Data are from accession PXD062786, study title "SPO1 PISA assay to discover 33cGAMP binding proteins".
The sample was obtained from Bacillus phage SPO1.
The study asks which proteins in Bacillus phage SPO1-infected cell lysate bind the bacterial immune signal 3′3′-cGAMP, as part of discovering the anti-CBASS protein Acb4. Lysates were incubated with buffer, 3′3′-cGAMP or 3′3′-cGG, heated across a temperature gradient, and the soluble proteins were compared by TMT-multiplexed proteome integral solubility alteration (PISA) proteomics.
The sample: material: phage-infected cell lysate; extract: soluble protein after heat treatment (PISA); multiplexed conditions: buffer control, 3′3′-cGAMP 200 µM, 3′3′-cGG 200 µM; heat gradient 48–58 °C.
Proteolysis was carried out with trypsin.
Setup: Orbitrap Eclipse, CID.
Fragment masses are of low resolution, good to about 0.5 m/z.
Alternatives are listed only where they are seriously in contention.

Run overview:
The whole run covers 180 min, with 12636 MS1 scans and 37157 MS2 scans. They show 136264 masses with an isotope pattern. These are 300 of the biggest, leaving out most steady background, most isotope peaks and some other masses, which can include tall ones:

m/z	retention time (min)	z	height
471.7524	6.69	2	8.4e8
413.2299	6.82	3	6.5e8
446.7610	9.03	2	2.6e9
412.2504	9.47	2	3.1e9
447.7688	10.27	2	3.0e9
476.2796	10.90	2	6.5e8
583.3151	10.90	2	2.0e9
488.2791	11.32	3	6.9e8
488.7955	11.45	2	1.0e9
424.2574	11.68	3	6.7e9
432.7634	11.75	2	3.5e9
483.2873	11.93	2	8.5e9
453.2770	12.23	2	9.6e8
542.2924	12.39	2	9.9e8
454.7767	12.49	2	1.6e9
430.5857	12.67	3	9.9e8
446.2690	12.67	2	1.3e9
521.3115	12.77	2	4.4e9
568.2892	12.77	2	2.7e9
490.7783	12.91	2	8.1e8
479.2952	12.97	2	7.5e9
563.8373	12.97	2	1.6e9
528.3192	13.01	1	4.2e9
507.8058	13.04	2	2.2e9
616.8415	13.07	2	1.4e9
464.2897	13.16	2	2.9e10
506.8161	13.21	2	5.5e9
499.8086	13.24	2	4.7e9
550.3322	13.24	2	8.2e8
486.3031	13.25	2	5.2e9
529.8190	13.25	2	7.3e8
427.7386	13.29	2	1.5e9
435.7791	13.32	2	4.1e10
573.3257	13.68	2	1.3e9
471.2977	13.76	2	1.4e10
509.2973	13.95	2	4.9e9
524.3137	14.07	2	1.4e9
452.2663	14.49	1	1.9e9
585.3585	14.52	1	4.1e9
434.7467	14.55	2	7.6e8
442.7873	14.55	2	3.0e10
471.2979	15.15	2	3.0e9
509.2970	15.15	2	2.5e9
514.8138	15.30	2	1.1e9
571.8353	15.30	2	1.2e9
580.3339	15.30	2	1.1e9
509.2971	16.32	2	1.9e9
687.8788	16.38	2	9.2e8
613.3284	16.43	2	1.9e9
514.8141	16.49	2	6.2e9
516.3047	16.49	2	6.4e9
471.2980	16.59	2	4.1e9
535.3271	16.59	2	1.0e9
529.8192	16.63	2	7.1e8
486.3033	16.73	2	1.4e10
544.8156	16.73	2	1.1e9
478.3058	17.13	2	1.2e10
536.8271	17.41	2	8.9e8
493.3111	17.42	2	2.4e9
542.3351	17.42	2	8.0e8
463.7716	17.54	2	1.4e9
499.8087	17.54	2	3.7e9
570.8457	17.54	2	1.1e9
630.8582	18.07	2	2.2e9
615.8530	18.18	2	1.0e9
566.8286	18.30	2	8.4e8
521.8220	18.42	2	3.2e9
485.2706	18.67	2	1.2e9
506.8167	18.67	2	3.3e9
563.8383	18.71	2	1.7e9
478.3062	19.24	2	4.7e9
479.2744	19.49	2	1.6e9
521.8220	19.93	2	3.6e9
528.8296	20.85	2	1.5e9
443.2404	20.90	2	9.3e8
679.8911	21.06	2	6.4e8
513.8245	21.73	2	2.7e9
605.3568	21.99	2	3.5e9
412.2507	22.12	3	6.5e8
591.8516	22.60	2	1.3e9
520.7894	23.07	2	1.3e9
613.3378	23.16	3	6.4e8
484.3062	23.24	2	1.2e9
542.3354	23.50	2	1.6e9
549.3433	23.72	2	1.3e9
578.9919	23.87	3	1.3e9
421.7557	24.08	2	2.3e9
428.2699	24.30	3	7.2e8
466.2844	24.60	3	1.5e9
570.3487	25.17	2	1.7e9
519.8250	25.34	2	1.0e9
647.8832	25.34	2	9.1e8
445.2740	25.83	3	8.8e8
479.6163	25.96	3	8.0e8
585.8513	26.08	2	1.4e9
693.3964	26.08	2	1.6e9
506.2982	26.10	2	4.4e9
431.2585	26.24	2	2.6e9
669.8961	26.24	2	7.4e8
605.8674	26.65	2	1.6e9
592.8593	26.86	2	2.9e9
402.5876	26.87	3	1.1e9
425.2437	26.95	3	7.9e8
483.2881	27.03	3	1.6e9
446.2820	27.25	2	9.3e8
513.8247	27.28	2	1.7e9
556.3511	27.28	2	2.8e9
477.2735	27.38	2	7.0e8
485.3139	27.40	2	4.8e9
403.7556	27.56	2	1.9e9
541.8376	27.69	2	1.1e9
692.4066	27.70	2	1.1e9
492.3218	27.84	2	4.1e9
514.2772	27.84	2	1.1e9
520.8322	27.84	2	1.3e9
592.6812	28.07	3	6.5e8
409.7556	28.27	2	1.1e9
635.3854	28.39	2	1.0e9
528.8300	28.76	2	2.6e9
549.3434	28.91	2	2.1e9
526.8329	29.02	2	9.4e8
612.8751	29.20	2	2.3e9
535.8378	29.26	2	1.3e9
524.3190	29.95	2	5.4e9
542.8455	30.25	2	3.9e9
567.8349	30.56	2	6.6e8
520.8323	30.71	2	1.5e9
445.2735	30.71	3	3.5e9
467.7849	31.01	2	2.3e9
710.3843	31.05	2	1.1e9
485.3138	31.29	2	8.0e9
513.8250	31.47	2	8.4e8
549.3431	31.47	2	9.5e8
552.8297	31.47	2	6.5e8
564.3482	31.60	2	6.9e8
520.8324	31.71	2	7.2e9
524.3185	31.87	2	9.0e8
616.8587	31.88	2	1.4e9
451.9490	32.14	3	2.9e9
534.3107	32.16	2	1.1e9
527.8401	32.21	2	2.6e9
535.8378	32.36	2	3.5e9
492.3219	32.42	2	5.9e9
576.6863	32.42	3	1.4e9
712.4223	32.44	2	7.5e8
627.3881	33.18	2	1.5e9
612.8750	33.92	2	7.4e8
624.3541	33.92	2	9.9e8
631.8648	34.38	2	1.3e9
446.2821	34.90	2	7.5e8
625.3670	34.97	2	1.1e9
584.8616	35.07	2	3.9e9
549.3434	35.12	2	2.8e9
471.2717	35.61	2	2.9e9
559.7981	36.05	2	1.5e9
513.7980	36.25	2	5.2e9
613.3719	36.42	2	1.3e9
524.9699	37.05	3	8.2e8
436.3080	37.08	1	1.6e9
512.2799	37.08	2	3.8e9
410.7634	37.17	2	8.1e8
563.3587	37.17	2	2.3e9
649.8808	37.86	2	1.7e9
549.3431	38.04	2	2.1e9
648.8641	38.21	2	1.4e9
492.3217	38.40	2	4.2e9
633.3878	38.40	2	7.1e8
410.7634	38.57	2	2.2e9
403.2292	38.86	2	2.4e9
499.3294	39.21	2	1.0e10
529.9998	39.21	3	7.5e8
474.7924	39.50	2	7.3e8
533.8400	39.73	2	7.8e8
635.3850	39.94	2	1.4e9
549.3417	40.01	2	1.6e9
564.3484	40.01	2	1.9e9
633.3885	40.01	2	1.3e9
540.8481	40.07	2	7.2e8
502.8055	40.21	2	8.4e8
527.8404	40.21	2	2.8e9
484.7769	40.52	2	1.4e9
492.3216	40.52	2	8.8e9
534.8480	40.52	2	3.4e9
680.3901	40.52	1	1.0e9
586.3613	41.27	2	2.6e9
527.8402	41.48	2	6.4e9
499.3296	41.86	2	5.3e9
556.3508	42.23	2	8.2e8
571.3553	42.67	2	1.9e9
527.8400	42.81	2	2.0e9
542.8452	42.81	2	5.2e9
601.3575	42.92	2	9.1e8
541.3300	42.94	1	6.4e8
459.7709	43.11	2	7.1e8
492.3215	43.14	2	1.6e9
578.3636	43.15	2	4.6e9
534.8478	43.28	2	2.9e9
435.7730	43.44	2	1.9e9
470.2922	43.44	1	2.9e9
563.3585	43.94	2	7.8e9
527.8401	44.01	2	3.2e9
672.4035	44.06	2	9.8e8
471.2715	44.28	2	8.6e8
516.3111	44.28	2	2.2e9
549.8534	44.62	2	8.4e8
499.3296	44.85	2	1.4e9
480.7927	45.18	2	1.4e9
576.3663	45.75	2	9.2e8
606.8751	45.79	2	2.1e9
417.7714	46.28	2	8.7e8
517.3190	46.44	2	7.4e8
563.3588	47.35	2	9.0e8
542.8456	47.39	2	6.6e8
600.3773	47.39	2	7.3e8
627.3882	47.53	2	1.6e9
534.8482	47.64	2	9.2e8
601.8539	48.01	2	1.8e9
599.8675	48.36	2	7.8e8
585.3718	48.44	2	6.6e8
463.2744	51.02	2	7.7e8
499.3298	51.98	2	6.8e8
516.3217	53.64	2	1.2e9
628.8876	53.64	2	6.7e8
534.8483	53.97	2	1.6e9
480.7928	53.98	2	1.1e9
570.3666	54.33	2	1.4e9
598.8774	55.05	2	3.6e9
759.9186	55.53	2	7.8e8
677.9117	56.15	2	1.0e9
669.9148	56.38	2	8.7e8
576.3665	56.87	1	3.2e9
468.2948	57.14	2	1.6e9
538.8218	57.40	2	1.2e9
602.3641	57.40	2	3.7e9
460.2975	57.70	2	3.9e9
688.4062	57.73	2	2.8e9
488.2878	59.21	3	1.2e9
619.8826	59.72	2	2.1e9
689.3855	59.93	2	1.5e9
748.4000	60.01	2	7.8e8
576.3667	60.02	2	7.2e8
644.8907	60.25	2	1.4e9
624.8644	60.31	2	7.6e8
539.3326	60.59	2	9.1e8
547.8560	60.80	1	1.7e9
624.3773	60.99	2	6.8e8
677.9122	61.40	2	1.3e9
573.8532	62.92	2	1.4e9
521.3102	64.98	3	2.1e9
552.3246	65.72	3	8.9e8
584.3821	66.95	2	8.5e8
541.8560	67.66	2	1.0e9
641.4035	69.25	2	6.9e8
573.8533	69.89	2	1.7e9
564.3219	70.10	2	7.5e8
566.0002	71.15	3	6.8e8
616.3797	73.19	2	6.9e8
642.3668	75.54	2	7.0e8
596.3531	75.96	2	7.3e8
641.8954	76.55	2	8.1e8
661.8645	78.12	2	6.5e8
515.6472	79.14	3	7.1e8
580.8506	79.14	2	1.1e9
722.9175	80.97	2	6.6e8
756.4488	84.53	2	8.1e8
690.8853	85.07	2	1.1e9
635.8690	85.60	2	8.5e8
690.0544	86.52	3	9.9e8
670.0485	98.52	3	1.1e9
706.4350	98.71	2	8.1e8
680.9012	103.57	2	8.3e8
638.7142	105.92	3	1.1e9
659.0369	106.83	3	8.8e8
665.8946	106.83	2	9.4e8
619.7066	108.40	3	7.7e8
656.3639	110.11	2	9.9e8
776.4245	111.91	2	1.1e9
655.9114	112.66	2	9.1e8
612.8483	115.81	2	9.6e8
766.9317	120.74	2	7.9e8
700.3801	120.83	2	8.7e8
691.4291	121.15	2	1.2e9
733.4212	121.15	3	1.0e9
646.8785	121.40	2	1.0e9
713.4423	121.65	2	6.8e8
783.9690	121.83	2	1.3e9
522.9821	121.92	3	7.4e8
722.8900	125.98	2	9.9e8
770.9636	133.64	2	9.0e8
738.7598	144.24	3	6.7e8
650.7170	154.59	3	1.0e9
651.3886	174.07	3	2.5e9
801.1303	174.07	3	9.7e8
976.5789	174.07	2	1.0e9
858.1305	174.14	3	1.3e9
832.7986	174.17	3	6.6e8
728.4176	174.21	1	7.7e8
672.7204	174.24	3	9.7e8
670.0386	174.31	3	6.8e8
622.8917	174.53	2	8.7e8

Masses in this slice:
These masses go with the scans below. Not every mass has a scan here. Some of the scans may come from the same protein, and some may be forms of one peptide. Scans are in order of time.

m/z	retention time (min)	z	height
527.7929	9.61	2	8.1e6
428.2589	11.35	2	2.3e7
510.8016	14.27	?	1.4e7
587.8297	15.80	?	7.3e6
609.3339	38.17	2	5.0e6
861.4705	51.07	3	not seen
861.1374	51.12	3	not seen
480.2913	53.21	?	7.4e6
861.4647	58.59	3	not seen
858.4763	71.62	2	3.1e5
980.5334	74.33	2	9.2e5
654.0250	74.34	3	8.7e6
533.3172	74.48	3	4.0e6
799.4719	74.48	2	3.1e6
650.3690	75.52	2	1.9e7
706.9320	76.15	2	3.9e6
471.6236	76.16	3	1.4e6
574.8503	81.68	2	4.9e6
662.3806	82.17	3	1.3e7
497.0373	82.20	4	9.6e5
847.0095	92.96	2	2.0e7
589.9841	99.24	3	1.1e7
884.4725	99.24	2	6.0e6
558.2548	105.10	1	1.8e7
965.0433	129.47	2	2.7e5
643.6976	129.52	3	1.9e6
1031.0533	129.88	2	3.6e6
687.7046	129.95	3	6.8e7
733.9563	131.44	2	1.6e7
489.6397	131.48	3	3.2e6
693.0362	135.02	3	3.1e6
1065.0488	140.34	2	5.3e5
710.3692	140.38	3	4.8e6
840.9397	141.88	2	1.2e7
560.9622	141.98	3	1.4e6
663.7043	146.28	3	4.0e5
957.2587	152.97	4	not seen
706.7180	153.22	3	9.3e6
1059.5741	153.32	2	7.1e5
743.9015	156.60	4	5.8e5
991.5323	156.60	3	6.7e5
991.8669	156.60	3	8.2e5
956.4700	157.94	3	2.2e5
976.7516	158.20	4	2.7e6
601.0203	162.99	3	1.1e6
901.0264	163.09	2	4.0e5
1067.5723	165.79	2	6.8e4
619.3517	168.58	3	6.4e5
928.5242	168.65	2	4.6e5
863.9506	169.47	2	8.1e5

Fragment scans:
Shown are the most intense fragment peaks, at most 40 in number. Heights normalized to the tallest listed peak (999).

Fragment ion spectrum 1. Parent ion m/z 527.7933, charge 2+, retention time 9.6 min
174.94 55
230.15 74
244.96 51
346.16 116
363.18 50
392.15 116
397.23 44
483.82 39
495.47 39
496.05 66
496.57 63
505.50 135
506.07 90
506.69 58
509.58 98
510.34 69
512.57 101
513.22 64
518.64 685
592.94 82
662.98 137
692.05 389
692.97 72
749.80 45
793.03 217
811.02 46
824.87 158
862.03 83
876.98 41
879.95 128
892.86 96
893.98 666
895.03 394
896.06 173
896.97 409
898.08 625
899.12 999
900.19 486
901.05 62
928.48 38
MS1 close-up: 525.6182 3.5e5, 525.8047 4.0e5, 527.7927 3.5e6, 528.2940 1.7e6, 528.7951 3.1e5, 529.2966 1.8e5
Peptide: (+304.21)-SGSGVTSR
How sure: 95%
Peaks accounted for:
y1	174.94
y2-NH3	244.96
b1	392.15
precursor-H2O(2+)	518.64
b4	592.94
y7	662.98
b5	692.05
b5 13C	692.97
b6	793.03
b7-H2O	862.03

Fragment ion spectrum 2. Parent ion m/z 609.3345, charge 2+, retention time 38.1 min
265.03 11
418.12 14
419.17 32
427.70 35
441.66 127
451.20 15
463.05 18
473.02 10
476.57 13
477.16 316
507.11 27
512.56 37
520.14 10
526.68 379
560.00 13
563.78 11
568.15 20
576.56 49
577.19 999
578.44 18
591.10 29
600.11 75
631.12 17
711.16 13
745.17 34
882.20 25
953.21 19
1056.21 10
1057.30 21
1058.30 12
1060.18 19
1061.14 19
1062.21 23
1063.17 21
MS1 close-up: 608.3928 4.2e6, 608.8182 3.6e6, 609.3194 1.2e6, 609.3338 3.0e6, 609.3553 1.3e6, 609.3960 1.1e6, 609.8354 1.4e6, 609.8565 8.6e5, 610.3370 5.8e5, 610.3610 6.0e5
Peptide: (+304.21)-ALAAGGHAVM(+15.99)
How sure: 95%
Peaks accounted for:
b7(2+)	441.66
y4	473.02
b8(2+)	477.16
b9(2+)	526.68
precursor-H2O(2+)	600.11
b6	745.17
b7	882.20

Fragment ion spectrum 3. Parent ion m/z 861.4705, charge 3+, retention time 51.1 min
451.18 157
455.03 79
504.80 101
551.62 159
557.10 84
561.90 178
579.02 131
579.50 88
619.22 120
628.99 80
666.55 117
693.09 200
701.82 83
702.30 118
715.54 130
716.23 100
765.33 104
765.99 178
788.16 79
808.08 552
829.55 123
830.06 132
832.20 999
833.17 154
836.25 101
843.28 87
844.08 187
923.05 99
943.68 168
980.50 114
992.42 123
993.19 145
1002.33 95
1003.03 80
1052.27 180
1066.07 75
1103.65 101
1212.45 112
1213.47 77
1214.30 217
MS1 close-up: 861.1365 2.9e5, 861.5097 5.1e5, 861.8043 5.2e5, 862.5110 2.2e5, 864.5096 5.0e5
Peptide: (+304.21)-APNGQHVHEGVVESGTVQK(+304.21) with an M+1 precursor
How sure: 99%
Peaks accounted for:
y1	451.18
y2	579.02
b10(2+)	666.55
b11(2+)	715.54
b12(2+)	765.33
b13(2+)	830.06
y5	836.25
b17(2+)	1002.33
y7	1052.27
b18(2+)	1066.07
y18(2+)	1103.65

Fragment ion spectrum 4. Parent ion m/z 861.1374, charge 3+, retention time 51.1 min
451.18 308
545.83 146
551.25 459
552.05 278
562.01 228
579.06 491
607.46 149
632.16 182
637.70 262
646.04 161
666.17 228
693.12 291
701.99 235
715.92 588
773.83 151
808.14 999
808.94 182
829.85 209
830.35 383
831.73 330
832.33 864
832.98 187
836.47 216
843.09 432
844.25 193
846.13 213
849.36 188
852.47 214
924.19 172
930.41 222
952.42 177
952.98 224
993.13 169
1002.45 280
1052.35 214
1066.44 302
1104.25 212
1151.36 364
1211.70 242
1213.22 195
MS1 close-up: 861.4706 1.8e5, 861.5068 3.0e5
Peptide: (+304.21)-APNGQHVHEGVVESGTVQK(+304.21)
How sure: 99%
Peaks accounted for:
y1	451.18
y2	579.06
b9(2+)	637.70
b10(2+)	666.17
b11(2+)	715.92
b13(2+)	830.35
y5	836.47
b16(2+)	952.42
b17(2+)	1002.45
y7	1052.35
b18(2+)	1066.44
y8	1151.36

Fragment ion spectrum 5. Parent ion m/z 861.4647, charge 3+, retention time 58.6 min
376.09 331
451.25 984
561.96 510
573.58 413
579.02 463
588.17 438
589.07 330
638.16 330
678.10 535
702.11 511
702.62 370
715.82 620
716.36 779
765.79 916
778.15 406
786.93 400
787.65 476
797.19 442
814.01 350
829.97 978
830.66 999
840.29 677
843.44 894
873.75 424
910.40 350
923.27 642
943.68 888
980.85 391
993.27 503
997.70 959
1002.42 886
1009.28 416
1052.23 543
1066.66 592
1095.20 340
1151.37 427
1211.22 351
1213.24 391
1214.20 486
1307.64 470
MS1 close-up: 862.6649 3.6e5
Compared with scan 4, the neutral mass is about 0.98 Da heavier. Recurring here: that scan's b11(2+), b13(2+), b17(2+), b18(2+), y1, y2, y7 and y8.
Peptide: (+304.21)-APN(+0.98)GQHVHEGVVESGTVQK(+304.21)
How sure: 90%
Peaks accounted for:
b1	376.09
y1	451.25
b8(2+)	573.58
y2	579.02
b3	588.17
b9(2+)	638.16
y3	678.10
b11(2+)	716.36
b12(2+)	765.79
y12(2+)	787.65
b13(2+)	830.66
b14(2+)	873.75
b6	910.40
y6	923.27
y16(2+)	997.70
b17(2+)	1002.42
b7	1009.28
y7	1052.23
b18(2+)	1066.66
y8	1151.37
y10	1307.64

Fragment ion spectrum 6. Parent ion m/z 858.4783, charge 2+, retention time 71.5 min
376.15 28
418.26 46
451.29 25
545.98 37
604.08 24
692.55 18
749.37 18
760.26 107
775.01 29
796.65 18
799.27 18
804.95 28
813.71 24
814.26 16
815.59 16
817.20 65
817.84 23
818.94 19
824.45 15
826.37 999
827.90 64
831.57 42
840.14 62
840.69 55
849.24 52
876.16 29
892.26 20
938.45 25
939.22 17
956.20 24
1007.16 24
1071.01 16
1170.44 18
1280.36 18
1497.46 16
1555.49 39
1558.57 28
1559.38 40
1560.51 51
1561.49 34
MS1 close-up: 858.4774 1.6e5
Peptide: (+304.21)-LQVDQM(+15.99)TEK(+304.21)
How sure: 90%
Peaks accounted for:
b1	418.26
y1	451.29
b2	545.98
b4	760.26
precursor-H2O(2+)	849.24
y5-H2O	938.45
y5	956.20

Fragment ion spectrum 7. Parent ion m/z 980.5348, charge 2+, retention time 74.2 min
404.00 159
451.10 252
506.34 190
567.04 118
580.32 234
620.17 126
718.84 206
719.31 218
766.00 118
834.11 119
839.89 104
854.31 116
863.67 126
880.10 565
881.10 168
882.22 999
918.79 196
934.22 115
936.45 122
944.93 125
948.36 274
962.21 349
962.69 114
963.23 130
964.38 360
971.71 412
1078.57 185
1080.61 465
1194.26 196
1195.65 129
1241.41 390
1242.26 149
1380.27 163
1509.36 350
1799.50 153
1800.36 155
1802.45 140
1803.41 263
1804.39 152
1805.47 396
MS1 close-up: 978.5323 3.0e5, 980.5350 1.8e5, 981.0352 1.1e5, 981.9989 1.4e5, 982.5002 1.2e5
Peptide: (+304.21)-SNNVYVVNGEEK(+304.21)
How sure: 99%
Source protein: E3 protein (44, Q08402)
Peaks accounted for:
y1	451.10
b2	506.34
y2	580.32
b3	620.17
b4	719.31
y4	766.00
a5	854.31
y5	880.10
y5 13C	881.10
b5	882.22
y6-NH3	962.21
b6-NH3	964.38
precursor-H2O(2+)	971.71
y7	1078.57
b7	1080.61
b8	1194.26
y8	1241.41
y8 13C	1242.26
b10	1380.27
b11	1509.36

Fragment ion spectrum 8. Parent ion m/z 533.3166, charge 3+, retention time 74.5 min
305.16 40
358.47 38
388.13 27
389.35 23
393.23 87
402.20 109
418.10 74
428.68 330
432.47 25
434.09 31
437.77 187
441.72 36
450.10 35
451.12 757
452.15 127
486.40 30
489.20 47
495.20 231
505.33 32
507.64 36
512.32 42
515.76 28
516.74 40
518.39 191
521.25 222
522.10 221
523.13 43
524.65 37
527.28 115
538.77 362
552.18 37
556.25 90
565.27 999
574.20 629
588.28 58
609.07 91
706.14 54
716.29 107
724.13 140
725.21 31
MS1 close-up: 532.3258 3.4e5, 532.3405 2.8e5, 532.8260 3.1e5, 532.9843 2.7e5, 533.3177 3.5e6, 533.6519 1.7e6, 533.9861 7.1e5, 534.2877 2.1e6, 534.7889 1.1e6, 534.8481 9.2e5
Peptide: (+304.21)-LAVQSADSAK(+304.21)
How sure: 99%
Peaks accounted for:
b5-H2O(2+)	393.23
b5(2+)	402.20
b1	418.10
b6-H2O(2+)	428.68
y1-NH3	434.09
b6(2+)	437.77
y6(2+)	441.72
y1	451.12
y1 13C	452.15
b2	489.20
b7(2+)	495.20
precursor-H2O(3+)	527.28
b8(2+)	538.77
b9-H2O(2+)	565.27
b9(2+)	574.20
b3	588.28
y3	609.07
b4	716.29
y4	724.13
y4 13C	725.21

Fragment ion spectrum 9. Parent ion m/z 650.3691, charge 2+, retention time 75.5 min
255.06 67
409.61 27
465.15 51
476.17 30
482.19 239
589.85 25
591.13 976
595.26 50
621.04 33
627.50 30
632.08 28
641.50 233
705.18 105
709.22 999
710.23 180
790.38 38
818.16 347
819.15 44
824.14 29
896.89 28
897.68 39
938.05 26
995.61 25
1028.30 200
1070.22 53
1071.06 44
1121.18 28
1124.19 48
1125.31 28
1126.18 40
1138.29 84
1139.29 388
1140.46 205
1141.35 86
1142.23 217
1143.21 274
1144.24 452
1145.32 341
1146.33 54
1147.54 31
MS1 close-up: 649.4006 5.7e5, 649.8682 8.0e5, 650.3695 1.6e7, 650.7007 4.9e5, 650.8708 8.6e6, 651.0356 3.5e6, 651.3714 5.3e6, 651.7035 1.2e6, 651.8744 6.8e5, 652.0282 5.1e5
Peptide: (+304.21)-GNDNIPLPR
How sure: 99%
Peaks accounted for:
y2-NH3	255.06
y4-NH3	465.15
b2	476.17
y4	482.19
b3	591.13
y5	595.26
precursor-H2O(2+)	641.50
b4	705.18
y6	709.22
y6 13C	710.23
a5	790.38
b5	818.16
b5 13C	819.15
b7	1028.30

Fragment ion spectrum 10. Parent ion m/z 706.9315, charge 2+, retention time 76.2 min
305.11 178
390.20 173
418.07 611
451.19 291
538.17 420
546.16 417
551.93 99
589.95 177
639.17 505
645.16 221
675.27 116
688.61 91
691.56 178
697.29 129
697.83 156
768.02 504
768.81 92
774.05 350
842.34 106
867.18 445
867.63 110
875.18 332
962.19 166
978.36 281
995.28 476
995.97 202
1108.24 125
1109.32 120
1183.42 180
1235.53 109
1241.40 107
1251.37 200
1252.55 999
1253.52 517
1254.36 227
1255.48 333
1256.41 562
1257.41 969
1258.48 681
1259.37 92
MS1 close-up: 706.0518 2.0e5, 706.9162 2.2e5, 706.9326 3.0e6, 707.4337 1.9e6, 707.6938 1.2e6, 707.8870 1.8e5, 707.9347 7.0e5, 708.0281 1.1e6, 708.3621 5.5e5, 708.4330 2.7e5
Peptide: (+304.21)-LQVETSK(+304.21)
How sure: 99%
Peaks accounted for:
a1	390.20
b1	418.07
y1	451.19
y2	538.17
b2	546.16
y3	639.17
b3	645.16
precursor-H2O(2+)	697.83
y4	768.02
b4	774.05
y5	867.18
b5	875.18
b6	962.19
y6-NH3	978.36
y6	995.28

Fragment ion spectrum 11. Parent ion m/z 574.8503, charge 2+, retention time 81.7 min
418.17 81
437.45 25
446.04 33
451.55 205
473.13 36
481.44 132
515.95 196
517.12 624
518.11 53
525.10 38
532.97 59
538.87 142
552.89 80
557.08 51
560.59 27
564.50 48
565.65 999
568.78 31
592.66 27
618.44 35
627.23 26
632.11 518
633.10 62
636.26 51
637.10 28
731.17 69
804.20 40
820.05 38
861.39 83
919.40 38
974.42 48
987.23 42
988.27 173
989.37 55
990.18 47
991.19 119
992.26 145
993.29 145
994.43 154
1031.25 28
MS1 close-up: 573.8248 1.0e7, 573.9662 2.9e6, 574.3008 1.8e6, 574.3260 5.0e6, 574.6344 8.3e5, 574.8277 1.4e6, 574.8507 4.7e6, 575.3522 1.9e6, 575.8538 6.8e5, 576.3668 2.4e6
Peptide: (+304.21)-LVDTAGIR
How sure: 98%
Peaks accounted for:
b1	418.17
y5 or b2	517.12
precursor-H2O(2+)	565.65
y6 or b3	632.11
y7	731.17
b5	804.20
b6	861.39
b7	974.42

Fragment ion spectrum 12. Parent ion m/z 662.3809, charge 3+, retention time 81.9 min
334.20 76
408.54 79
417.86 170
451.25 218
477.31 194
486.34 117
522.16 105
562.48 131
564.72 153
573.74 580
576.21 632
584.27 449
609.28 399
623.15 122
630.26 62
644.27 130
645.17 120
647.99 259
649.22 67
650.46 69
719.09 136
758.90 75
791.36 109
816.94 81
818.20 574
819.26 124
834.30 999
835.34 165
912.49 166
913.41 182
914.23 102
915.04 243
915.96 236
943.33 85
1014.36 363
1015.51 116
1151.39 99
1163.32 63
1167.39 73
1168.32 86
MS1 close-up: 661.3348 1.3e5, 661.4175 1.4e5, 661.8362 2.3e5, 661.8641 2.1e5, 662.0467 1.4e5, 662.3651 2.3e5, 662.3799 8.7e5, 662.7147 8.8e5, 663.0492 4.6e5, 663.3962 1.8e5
Peptide: (+304.21)-VEDAVPVHPNTAK(+304.21)
How sure: 99%
Peaks accounted for:
y5(2+)	417.86
y1	451.25
y6(2+)	486.34
y2	522.16
b8(2+)	576.21
y8(2+)	584.27
y3	623.15
b3-H2O	630.26
b3	647.99
b4	719.09
b12-H2O(2+)	758.90
y12(2+)	791.36
b5	818.20
b5 13C	819.26
y5	834.30
y5 13C	835.34
b7	1014.36
b7 13C	1015.51
b8	1151.39
y8	1167.39

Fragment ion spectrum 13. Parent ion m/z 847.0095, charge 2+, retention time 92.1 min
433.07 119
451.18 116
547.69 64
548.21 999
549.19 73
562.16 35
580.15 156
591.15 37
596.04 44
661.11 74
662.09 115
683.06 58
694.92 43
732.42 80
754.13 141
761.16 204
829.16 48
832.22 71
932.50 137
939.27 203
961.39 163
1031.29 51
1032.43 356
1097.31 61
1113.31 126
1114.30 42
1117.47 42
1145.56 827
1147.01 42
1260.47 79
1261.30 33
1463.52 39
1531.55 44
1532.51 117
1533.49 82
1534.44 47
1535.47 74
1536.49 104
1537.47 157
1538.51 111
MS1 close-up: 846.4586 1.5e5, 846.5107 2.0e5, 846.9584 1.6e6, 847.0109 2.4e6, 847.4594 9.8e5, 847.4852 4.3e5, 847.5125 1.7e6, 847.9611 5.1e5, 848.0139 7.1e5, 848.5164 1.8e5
Peptide: (+304.21)-QSAAVAEAIPK(+304.21)
How sure: 99%
Peaks accounted for:
b1	433.07
y1	451.18
y2	548.21
y2 13C	549.19
b3	591.15
y3	661.11
b4	662.09
y4	732.42
b5	761.16
b6	832.22
y6	932.50
b7	961.39
y7	1031.29
b8	1032.43
a9	1117.47
b9	1145.56
y10	1260.47
y10 13C	1261.30

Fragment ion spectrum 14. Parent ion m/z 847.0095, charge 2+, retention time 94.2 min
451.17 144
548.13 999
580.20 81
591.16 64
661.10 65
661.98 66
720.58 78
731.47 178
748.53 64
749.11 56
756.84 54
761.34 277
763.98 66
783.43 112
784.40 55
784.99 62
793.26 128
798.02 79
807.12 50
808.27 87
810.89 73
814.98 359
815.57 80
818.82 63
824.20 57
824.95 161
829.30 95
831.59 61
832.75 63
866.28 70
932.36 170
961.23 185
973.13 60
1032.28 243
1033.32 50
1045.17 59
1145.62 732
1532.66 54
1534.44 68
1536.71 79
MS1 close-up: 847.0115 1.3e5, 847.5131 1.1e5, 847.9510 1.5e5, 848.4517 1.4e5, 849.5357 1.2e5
Same precursor as scan 13, but 2 min later. Shared peaks include scan 13's b5, b7, b8, b9, y1, y2, y3 and y6.
Peptide: (+304.21)-QSAAVAEAIPK(+304.21)
How sure: 99%
Peaks accounted for:
y1	451.17
y2	548.13
b3	591.16
y3	661.10
b4	661.98
b5	761.34
y6	932.36
b7	961.23
b8	1032.28
b8 13C	1033.32
b9	1145.62

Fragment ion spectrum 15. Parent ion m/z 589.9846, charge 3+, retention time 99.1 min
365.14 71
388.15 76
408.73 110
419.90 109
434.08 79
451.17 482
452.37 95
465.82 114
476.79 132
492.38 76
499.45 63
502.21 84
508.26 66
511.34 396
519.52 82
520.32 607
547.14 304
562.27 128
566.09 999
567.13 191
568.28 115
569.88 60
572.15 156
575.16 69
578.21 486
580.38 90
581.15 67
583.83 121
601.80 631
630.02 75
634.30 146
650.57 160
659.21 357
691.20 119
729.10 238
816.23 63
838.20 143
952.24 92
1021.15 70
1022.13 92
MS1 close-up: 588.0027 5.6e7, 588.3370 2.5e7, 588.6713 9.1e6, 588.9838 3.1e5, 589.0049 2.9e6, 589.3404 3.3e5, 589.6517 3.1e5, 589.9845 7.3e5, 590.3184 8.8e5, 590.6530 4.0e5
Peptide: (+304.21)-ESIGFNSYDK(+304.21)
How sure: 99%
Peaks accounted for:
y3(2+)	365.14
y4(2+)	408.73
b5(2+)	419.90
y1	451.17
y1 13C	452.37
y5(2+)	465.82
b6(2+)	476.79
b7-H2O(2+)	511.34
b7(2+)	520.32
y2	566.09
y2 13C	567.13
precursor-H2O(3+)	583.83
b8(2+)	601.80
b9(2+)	659.21
b4	691.20
y3	729.10
y4	816.23
b5	838.20
b6	952.24

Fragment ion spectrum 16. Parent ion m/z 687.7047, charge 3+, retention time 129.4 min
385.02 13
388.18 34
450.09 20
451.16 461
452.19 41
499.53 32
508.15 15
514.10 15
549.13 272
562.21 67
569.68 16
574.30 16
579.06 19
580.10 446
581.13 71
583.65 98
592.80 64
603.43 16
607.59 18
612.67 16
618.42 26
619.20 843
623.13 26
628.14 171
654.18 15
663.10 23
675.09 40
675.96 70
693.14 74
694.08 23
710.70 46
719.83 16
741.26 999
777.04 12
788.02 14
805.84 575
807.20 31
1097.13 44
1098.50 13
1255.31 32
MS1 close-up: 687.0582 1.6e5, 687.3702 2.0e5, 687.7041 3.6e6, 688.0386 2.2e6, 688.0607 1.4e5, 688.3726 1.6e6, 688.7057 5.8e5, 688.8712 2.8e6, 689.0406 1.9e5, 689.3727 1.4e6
Peptide: (+304.21)-DGM(+15.99)STADVSAILEK(+304.21)
How sure: 99%
Peaks accounted for:
y1	451.16
y1 13C	452.19
b7(2+)	499.53
b8(2+)	549.13
y2-H2O	562.21
y2	580.10
y2 13C	581.13
b9-H2O(2+)	583.65
b9(2+)	592.80
b10-H2O(2+)	619.20
b10(2+)	628.14
b12(2+)	741.26
b13(2+)	805.84
b8	1097.13
b10	1255.31

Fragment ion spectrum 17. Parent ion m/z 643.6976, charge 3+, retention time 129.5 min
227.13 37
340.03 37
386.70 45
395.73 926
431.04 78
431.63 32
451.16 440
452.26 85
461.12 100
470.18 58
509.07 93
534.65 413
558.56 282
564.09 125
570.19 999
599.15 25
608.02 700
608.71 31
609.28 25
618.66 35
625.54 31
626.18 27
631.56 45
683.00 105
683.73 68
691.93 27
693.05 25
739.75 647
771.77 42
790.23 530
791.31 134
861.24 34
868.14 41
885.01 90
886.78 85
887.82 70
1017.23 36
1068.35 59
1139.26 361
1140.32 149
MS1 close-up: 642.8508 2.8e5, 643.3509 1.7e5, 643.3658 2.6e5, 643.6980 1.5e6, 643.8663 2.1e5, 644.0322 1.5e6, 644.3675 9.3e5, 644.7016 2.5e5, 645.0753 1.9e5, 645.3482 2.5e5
Peptide: (+304.21)-IDAYTAEAPELK(+304.21)
How sure: 98%
Peaks accounted for:
y4(2+)	395.73
y5(2+)	431.04
y1	451.16
y1 13C	452.26
b6-H2O(2+)	461.12
b6(2+)	470.18
b7(2+)	534.65
y2	564.09
b8(2+)	570.19
b9(2+)	618.66
b10(2+)	683.00
b11(2+)	739.75
y4	790.23
y4 13C	791.31
y5	861.24
b5	868.14
b7	1068.35
b8	1139.26
b8 13C	1140.32

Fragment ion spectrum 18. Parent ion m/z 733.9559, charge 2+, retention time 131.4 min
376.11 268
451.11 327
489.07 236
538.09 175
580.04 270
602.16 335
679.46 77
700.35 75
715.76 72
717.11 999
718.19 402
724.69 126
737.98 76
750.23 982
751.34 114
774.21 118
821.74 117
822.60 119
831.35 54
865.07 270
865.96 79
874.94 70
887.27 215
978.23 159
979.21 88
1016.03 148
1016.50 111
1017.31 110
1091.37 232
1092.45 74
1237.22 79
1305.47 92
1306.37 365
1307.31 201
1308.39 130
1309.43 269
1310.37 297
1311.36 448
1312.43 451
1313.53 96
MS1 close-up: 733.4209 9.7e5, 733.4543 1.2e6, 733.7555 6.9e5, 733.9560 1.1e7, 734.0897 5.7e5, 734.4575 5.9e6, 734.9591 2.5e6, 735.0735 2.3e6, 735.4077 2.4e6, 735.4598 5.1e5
Peptide: (+304.21)-ALLDGIEK(+304.21)
How sure: 99%
Peaks accounted for:
b1	376.11
y1	451.11
b2	489.07
y2	580.04
b3	602.16
b4	717.11
b4 13C	718.19
precursor-H2O(2+)	724.69
y4	750.23
y4 13C	751.34
b5	774.21
b6	887.27
y6	978.23
y6 13C	979.21
y7	1091.37
y7 13C	1092.45

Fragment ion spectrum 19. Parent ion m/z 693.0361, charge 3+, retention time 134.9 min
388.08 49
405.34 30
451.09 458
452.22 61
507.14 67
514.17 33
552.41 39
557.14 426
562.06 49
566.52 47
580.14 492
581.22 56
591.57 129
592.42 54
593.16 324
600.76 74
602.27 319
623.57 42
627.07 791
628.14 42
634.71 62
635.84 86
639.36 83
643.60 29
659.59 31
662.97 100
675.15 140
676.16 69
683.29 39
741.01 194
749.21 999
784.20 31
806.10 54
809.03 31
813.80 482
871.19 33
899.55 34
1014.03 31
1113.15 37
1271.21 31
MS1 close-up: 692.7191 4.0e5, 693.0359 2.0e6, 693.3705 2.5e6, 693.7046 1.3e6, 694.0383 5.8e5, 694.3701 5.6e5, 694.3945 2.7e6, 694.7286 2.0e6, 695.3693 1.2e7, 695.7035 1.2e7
Peptide: no confident match

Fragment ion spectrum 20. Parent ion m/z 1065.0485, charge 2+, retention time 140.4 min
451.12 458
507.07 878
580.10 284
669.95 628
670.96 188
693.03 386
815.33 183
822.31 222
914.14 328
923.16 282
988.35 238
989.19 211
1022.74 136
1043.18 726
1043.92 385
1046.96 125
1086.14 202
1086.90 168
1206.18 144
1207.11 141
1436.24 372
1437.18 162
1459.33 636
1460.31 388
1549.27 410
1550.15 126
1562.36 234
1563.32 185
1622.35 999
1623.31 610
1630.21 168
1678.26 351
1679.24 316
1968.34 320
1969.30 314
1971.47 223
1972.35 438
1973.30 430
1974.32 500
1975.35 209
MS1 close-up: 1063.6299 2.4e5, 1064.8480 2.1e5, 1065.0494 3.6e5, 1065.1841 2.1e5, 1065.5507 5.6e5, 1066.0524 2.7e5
Peptide: (+304.21)-SDYPFEYTEIEK(+304.21)
How sure: 99%
Peaks accounted for:
y1	451.12
b2	507.07
y2	580.10
b3	669.95
b3 13C	670.96
y3	693.03
y4	822.31
b5	914.14
y5	923.16
b6	1043.18
y6	1086.14
b7	1206.18
b9	1436.24
b9 13C	1437.18
y9	1459.33
y9 13C	1460.31
b10	1549.27
b10 13C	1550.15
y10	1622.35
y10 13C	1623.31

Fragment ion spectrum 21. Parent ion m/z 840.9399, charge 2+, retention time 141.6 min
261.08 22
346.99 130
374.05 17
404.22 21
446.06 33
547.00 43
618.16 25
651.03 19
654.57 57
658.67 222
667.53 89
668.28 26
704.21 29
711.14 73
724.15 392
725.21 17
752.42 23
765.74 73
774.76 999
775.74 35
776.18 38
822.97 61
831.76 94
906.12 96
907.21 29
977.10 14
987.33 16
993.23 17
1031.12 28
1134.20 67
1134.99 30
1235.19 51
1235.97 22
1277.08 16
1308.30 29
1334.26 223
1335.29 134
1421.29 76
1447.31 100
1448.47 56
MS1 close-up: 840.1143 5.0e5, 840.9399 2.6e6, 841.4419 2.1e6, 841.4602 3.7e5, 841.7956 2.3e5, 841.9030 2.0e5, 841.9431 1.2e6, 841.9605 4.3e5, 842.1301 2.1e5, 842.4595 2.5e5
Peptide: (+304.21)-VGDQAPDFTVLTN
How sure: 99%
Peaks accounted for:
y3	346.99
b1	404.22
y4	446.06
y5	547.00
b4	704.21
precursor-H2O(2+)	831.76
y8	906.12
y8 13C	907.21
b7	987.33
b8	1134.20
b9	1235.19
b10	1334.26
b10 13C	1335.29
b11	1447.31
b11 13C	1448.47

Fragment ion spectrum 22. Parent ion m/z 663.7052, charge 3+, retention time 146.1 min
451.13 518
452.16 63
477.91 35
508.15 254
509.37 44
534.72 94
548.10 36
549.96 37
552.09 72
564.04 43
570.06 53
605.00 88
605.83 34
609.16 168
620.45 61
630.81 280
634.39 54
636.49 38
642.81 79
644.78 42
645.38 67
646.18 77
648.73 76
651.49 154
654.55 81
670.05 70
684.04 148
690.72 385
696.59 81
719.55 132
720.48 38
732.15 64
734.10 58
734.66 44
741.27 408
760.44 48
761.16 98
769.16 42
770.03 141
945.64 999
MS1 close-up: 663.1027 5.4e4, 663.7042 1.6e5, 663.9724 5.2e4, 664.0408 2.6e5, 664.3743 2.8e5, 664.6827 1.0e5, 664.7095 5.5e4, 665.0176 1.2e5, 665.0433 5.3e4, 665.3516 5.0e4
Peptide: (+304.21)-ENM(+15.99)M(+15.99)LLAQLTGK(+304.21)
How sure: 90%
Peaks accounted for:
y1	451.13
y1 13C	452.16
y2	508.15
b6(2+)	534.72
b2	548.10
y3	609.16
b9(2+)	690.72
b10(2+)	741.27
b11(2+)	770.03

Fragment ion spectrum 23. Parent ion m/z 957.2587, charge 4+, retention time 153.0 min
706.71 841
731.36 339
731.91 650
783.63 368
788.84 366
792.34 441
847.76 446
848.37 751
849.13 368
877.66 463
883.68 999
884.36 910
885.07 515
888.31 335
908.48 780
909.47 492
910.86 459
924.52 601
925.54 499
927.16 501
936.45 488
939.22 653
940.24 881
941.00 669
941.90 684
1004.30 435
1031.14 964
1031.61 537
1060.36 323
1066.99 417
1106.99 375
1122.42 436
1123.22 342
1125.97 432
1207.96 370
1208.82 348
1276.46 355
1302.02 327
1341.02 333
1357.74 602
Peptide: (+304.21)-DAVHIGEVTADGILAIQNQDGQQM(+15.99)IHAQTK(+304.21)
How sure: 90%
Peaks accounted for:
b15(2+)	884.36
y5	888.31
y19(2+)	1207.96

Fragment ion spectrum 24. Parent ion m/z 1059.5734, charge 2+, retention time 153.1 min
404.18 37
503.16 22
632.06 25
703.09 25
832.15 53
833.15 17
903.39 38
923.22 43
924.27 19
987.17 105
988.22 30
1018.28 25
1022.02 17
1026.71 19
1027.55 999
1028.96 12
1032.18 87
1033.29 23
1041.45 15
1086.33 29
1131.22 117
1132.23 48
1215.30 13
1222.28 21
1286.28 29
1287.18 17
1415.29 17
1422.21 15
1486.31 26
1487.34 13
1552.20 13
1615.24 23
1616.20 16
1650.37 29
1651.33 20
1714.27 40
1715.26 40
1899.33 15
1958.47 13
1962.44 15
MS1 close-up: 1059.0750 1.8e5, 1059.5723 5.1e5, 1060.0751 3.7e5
Peptide: (+304.21)-VVEAEAEVPLAM(+15.99)AEALR
How sure: 99%
Peaks accounted for:
b1	404.18
b2	503.16
b3	632.06
b4	703.09
b5	832.15
b5 13C	833.15
b6	903.39
y9	987.17
y9 13C	988.22
b7	1032.18
b7 13C	1033.29
y10	1086.33
b8	1131.22
b8 13C	1132.23
y12	1286.28
y12 13C	1287.18
y14	1486.31
y14 13C	1487.34

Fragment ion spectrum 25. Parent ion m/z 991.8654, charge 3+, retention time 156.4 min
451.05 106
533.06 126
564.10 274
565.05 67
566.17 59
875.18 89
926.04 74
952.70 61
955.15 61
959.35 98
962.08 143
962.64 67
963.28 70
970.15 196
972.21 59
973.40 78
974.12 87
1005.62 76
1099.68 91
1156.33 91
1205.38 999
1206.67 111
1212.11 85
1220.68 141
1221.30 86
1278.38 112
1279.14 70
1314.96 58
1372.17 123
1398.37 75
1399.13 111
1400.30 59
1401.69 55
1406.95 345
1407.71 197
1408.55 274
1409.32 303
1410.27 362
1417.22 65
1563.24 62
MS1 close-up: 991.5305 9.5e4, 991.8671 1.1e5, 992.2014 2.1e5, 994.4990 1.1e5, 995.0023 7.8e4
Peptide: (+304.21)-LDENGEPVQYISEYRPVDIK(+304.21) with an M+1 precursor
How sure: 85%
Other contenders: none of these (15%)
Peaks accounted for:
y1	451.05
b2	533.06
y2	564.10
y2 13C	565.05
y5	875.18
b6	962.08
y14(2+)	1005.62
y17(2+)	1156.33
b18(2+)	1205.38
y18-NH3(2+) or y18-H2O(2+)	1212.11
y18(2+)	1220.68
y19(2+)	1278.38

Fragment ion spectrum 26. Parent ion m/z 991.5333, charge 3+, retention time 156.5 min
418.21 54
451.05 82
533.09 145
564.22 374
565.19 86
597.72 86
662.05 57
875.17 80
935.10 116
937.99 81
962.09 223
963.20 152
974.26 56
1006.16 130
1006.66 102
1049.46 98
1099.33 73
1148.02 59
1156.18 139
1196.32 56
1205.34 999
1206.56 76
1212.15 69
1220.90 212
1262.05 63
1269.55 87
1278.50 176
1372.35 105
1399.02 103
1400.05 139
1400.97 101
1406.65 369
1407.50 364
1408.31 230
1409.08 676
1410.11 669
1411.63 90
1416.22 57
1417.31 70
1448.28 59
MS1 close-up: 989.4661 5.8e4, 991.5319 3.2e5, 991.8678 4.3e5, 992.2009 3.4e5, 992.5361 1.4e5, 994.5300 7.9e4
Peptide: (+304.21)-LDENGEPVQYISEYRPVDIK(+304.21)
How sure: 99%
Peaks accounted for:
b1	418.21
y1	451.05
b2	533.09
y2	564.22
y2 13C	565.19
y7(2+)	597.72
y5	875.17
b6 or b14-H2O(2+)	962.09
y14(2+)	1006.16
b15(2+)	1049.46
y16(2+)	1099.33
y17(2+)	1156.18
b18(2+)	1205.34
y18(2+)	1220.90
b19(2+)	1262.05
y19(2+)	1278.50

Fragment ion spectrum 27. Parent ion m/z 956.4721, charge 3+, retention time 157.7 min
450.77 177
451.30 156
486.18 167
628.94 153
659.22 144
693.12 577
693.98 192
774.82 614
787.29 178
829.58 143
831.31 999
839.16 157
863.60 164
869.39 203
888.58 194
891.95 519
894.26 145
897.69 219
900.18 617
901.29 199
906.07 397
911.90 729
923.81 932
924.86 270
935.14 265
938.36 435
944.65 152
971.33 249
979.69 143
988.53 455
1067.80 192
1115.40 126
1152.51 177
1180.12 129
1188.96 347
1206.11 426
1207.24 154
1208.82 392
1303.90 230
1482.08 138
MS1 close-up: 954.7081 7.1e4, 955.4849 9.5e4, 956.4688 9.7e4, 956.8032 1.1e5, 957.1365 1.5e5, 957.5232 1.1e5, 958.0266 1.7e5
Peptide: (+304.21)-GALIGALAGNNEYINAEGTNEQTQD
How sure: 90%
Peaks accounted for:
b7(2+)	450.77
b8(2+)	486.18
b4	659.22
b12(2+)	693.12
b13(2+)	774.82
b6	787.29
b14(2+)	831.31
b15(2+)	888.58
y8	891.95
b7	900.18
b7 13C	901.29
b16(2+)	923.81
b8	971.33
b17(2+)	988.53
b20-H2O(2+)	1115.40
b21(2+)	1188.96
y11	1206.11
y11 13C	1207.24
b23(2+)	1303.90

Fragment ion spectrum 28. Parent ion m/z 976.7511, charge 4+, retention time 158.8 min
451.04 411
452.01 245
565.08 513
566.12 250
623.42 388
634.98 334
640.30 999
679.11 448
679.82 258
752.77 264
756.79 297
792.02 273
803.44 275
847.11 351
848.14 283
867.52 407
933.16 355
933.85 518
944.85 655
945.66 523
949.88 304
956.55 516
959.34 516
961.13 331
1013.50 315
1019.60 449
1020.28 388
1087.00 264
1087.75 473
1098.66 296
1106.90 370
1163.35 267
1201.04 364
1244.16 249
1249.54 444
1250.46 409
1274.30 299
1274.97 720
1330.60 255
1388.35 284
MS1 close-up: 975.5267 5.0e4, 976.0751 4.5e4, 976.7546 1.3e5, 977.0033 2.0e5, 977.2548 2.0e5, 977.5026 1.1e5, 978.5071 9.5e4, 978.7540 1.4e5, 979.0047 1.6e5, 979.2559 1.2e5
Peptide: (+304.21)-LSEM(+15.99)NPDHIFVQFSDDENADK(+304.21)PDALK(+304.21)
How sure: 90%
Peaks accounted for:
y1	451.04
y3	634.98
y6(2+)	640.30
b9(2+)	679.11
b10(2+)	752.77
y5	847.11
y19(3+)	933.16
y13(2+)	1013.50
b21(3+)	1019.60
y14(2+)	1087.00
b16(2+)	1098.66
b17(2+)	1163.35
y16(2+)	1201.04
b8	1244.16
y17(2+)	1274.30
y18(2+)	1330.60

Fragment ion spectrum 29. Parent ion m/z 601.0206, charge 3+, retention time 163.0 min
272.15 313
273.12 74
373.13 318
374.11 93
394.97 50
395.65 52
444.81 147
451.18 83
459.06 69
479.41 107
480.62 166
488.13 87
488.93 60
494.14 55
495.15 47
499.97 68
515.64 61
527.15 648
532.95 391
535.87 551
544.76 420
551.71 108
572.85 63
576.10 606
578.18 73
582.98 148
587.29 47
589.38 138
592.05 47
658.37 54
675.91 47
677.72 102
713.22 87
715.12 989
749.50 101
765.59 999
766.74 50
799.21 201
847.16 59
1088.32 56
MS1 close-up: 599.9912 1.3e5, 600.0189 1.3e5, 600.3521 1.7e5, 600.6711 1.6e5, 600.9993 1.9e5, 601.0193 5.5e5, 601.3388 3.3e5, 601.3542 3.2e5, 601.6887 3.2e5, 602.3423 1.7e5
Peptide: (+304.21)-QVGEAVSILNLTPR
How sure: 90%
Peaks accounted for:
y2	272.15
y3	373.13
y3 13C	374.11
b6(2+)	444.81
b7-H2O(2+)	479.41
b7(2+)	488.13
b8-H2O(2+)	535.87
b8(2+)	544.76
b3	589.38
b10(2+)	658.37
y13-H2O(2+)	675.91
y6	713.22
b11(2+)	715.12
b12(2+)	765.59

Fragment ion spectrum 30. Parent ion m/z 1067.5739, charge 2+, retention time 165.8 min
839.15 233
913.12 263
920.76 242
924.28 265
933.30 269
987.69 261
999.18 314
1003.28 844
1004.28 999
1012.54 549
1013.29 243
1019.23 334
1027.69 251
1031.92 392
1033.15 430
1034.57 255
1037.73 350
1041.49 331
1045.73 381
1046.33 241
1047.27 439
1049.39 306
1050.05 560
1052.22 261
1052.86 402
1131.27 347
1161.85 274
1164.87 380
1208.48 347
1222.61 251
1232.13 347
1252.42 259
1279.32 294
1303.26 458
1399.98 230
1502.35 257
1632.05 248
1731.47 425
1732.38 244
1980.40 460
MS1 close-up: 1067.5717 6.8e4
Peptide: no peptide assigned

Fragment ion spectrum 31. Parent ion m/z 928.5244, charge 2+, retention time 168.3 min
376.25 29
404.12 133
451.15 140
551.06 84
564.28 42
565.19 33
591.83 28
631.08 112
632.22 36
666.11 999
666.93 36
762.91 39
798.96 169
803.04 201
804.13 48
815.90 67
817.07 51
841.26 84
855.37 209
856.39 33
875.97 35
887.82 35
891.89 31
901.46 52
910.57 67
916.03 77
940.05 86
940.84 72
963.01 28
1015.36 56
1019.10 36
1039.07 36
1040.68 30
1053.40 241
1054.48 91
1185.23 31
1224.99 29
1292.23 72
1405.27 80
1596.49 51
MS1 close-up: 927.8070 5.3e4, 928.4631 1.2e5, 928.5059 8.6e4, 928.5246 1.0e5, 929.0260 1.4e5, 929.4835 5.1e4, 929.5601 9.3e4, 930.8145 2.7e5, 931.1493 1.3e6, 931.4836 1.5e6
Peptide: (+304.21)-VLNPIVIGNENEIQ
How sure: 99%
Peaks accounted for:
b1	404.12
b3	631.08
b3 13C	632.22
y7	803.04
y7 13C	804.13
b5	841.26
y8	916.03
y9	1015.36
b7	1053.40
b7 13C	1054.48
b12	1596.49

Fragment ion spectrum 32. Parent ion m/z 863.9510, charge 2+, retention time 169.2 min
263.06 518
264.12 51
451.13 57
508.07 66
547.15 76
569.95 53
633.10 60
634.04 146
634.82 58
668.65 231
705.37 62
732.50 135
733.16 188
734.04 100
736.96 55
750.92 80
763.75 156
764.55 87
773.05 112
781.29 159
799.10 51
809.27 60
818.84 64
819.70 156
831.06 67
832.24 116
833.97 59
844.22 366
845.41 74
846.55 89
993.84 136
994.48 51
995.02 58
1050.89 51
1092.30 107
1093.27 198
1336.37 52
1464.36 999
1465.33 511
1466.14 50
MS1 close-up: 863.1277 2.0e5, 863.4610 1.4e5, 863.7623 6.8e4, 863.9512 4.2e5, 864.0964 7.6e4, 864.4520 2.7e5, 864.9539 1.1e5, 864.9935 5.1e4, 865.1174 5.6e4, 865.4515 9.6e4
Peptide: (+304.21)-FQSDIVVGDAQPF
How sure: 80%
Other contenders: none of these (20%)
Peaks accounted for:
y2	263.06
y6	634.04
y7	733.16
y7 13C	734.04
y8	832.24
b6	994.48
b7	1093.27
b10	1336.37
b11	1464.36
b11 13C	1465.33

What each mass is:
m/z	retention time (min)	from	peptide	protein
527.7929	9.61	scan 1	(+304.21)-SGSGVTSR	-
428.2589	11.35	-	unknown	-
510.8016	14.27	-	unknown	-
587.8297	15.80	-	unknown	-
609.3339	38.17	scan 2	(+304.21)-ALAAGGHAVM(+15.99)	-
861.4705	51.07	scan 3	(+304.21)-APNGQHVHEGVVESGTVQK(+304.21) with an M+1 precursor	-
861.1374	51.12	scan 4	(+304.21)-APNGQHVHEGVVESGTVQK(+304.21)	-
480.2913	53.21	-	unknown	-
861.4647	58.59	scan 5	(+304.21)-APN(+0.98)GQHVHEGVVESGTVQK(+304.21)	-
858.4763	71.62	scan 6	(+304.21)-LQVDQM(+15.99)TEK(+304.21)	-
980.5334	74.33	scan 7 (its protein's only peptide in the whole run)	(+304.21)-SNNVYVVNGEEK(+304.21)	E3 protein (Q08402) (rests on one peptide)
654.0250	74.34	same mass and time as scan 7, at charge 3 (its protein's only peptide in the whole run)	(+304.21)-SNNVYVVNGEEK(+304.21)	E3 protein (Q08402) (rests on one peptide)
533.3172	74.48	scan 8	(+304.21)-LAVQSADSAK(+304.21)	-
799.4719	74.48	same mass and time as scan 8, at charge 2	(+304.21)-LAVQSADSAK(+304.21)	-
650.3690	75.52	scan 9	(+304.21)-GNDNIPLPR	-
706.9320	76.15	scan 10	(+304.21)-LQVETSK(+304.21)	-
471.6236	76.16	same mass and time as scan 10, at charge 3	(+304.21)-LQVETSK(+304.21)	-
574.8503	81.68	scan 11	(+304.21)-LVDTAGIR	-
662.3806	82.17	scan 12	(+304.21)-VEDAVPVHPNTAK(+304.21)	-
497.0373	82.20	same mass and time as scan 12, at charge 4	(+304.21)-VEDAVPVHPNTAK(+304.21)	-
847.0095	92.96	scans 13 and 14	(+304.21)-QSAAVAEAIPK(+304.21)	-
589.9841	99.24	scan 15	(+304.21)-ESIGFNSYDK(+304.21)	-
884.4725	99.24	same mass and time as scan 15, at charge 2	(+304.21)-ESIGFNSYDK(+304.21)	-
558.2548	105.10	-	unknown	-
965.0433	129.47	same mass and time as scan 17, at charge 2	(+304.21)-IDAYTAEAPELK(+304.21)	-
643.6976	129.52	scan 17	(+304.21)-IDAYTAEAPELK(+304.21)	-
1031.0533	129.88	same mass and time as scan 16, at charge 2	(+304.21)-DGM(+15.99)STADVSAILEK(+304.21)	-
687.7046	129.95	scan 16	(+304.21)-DGM(+15.99)STADVSAILEK(+304.21)	-
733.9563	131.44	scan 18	(+304.21)-ALLDGIEK(+304.21)	-
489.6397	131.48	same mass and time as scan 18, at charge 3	(+304.21)-ALLDGIEK(+304.21)	-
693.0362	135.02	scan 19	unknown	-
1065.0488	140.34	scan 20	(+304.21)-SDYPFEYTEIEK(+304.21)	-
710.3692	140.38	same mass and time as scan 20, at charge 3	(+304.21)-SDYPFEYTEIEK(+304.21)	-
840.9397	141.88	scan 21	(+304.21)-VGDQAPDFTVLTN	-
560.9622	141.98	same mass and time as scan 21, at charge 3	(+304.21)-VGDQAPDFTVLTN	-
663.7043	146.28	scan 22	(+304.21)-ENM(+15.99)M(+15.99)LLAQLTGK(+304.21)	-
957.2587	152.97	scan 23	(+304.21)-DAVHIGEVTADGILAIQNQDGQQM(+15.99)IHAQTK(+304.21)	-
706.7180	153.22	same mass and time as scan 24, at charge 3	(+304.21)-VVEAEAEVPLAM(+15.99)AEALR	-
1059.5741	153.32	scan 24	(+304.21)-VVEAEAEVPLAM(+15.99)AEALR	-
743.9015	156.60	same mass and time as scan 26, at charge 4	(+304.21)-LDENGEPVQYISEYRPVDIK(+304.21)	-
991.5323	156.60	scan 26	(+304.21)-LDENGEPVQYISEYRPVDIK(+304.21)	-
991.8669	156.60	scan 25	(+304.21)-LDENGEPVQYISEYRPVDIK(+304.21) with an M+1 precursor	-
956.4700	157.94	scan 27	(+304.21)-GALIGALAGNNEYINAEGTNEQTQD	-
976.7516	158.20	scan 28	(+304.21)-LSEM(+15.99)NPDHIFVQFSDDENADK(+304.21)PDALK(+304.21)	-
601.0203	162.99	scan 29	(+304.21)-QVGEAVSILNLTPR	-
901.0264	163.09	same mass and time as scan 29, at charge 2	(+304.21)-QVGEAVSILNLTPR	-
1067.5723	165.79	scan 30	unknown	-
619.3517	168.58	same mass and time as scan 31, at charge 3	(+304.21)-VLNPIVIGNENEIQ	-
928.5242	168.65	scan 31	(+304.21)-VLNPIVIGNENEIQ	-
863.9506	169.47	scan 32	(+304.21)-FQSDIVVGDAQPF (uncertain)	-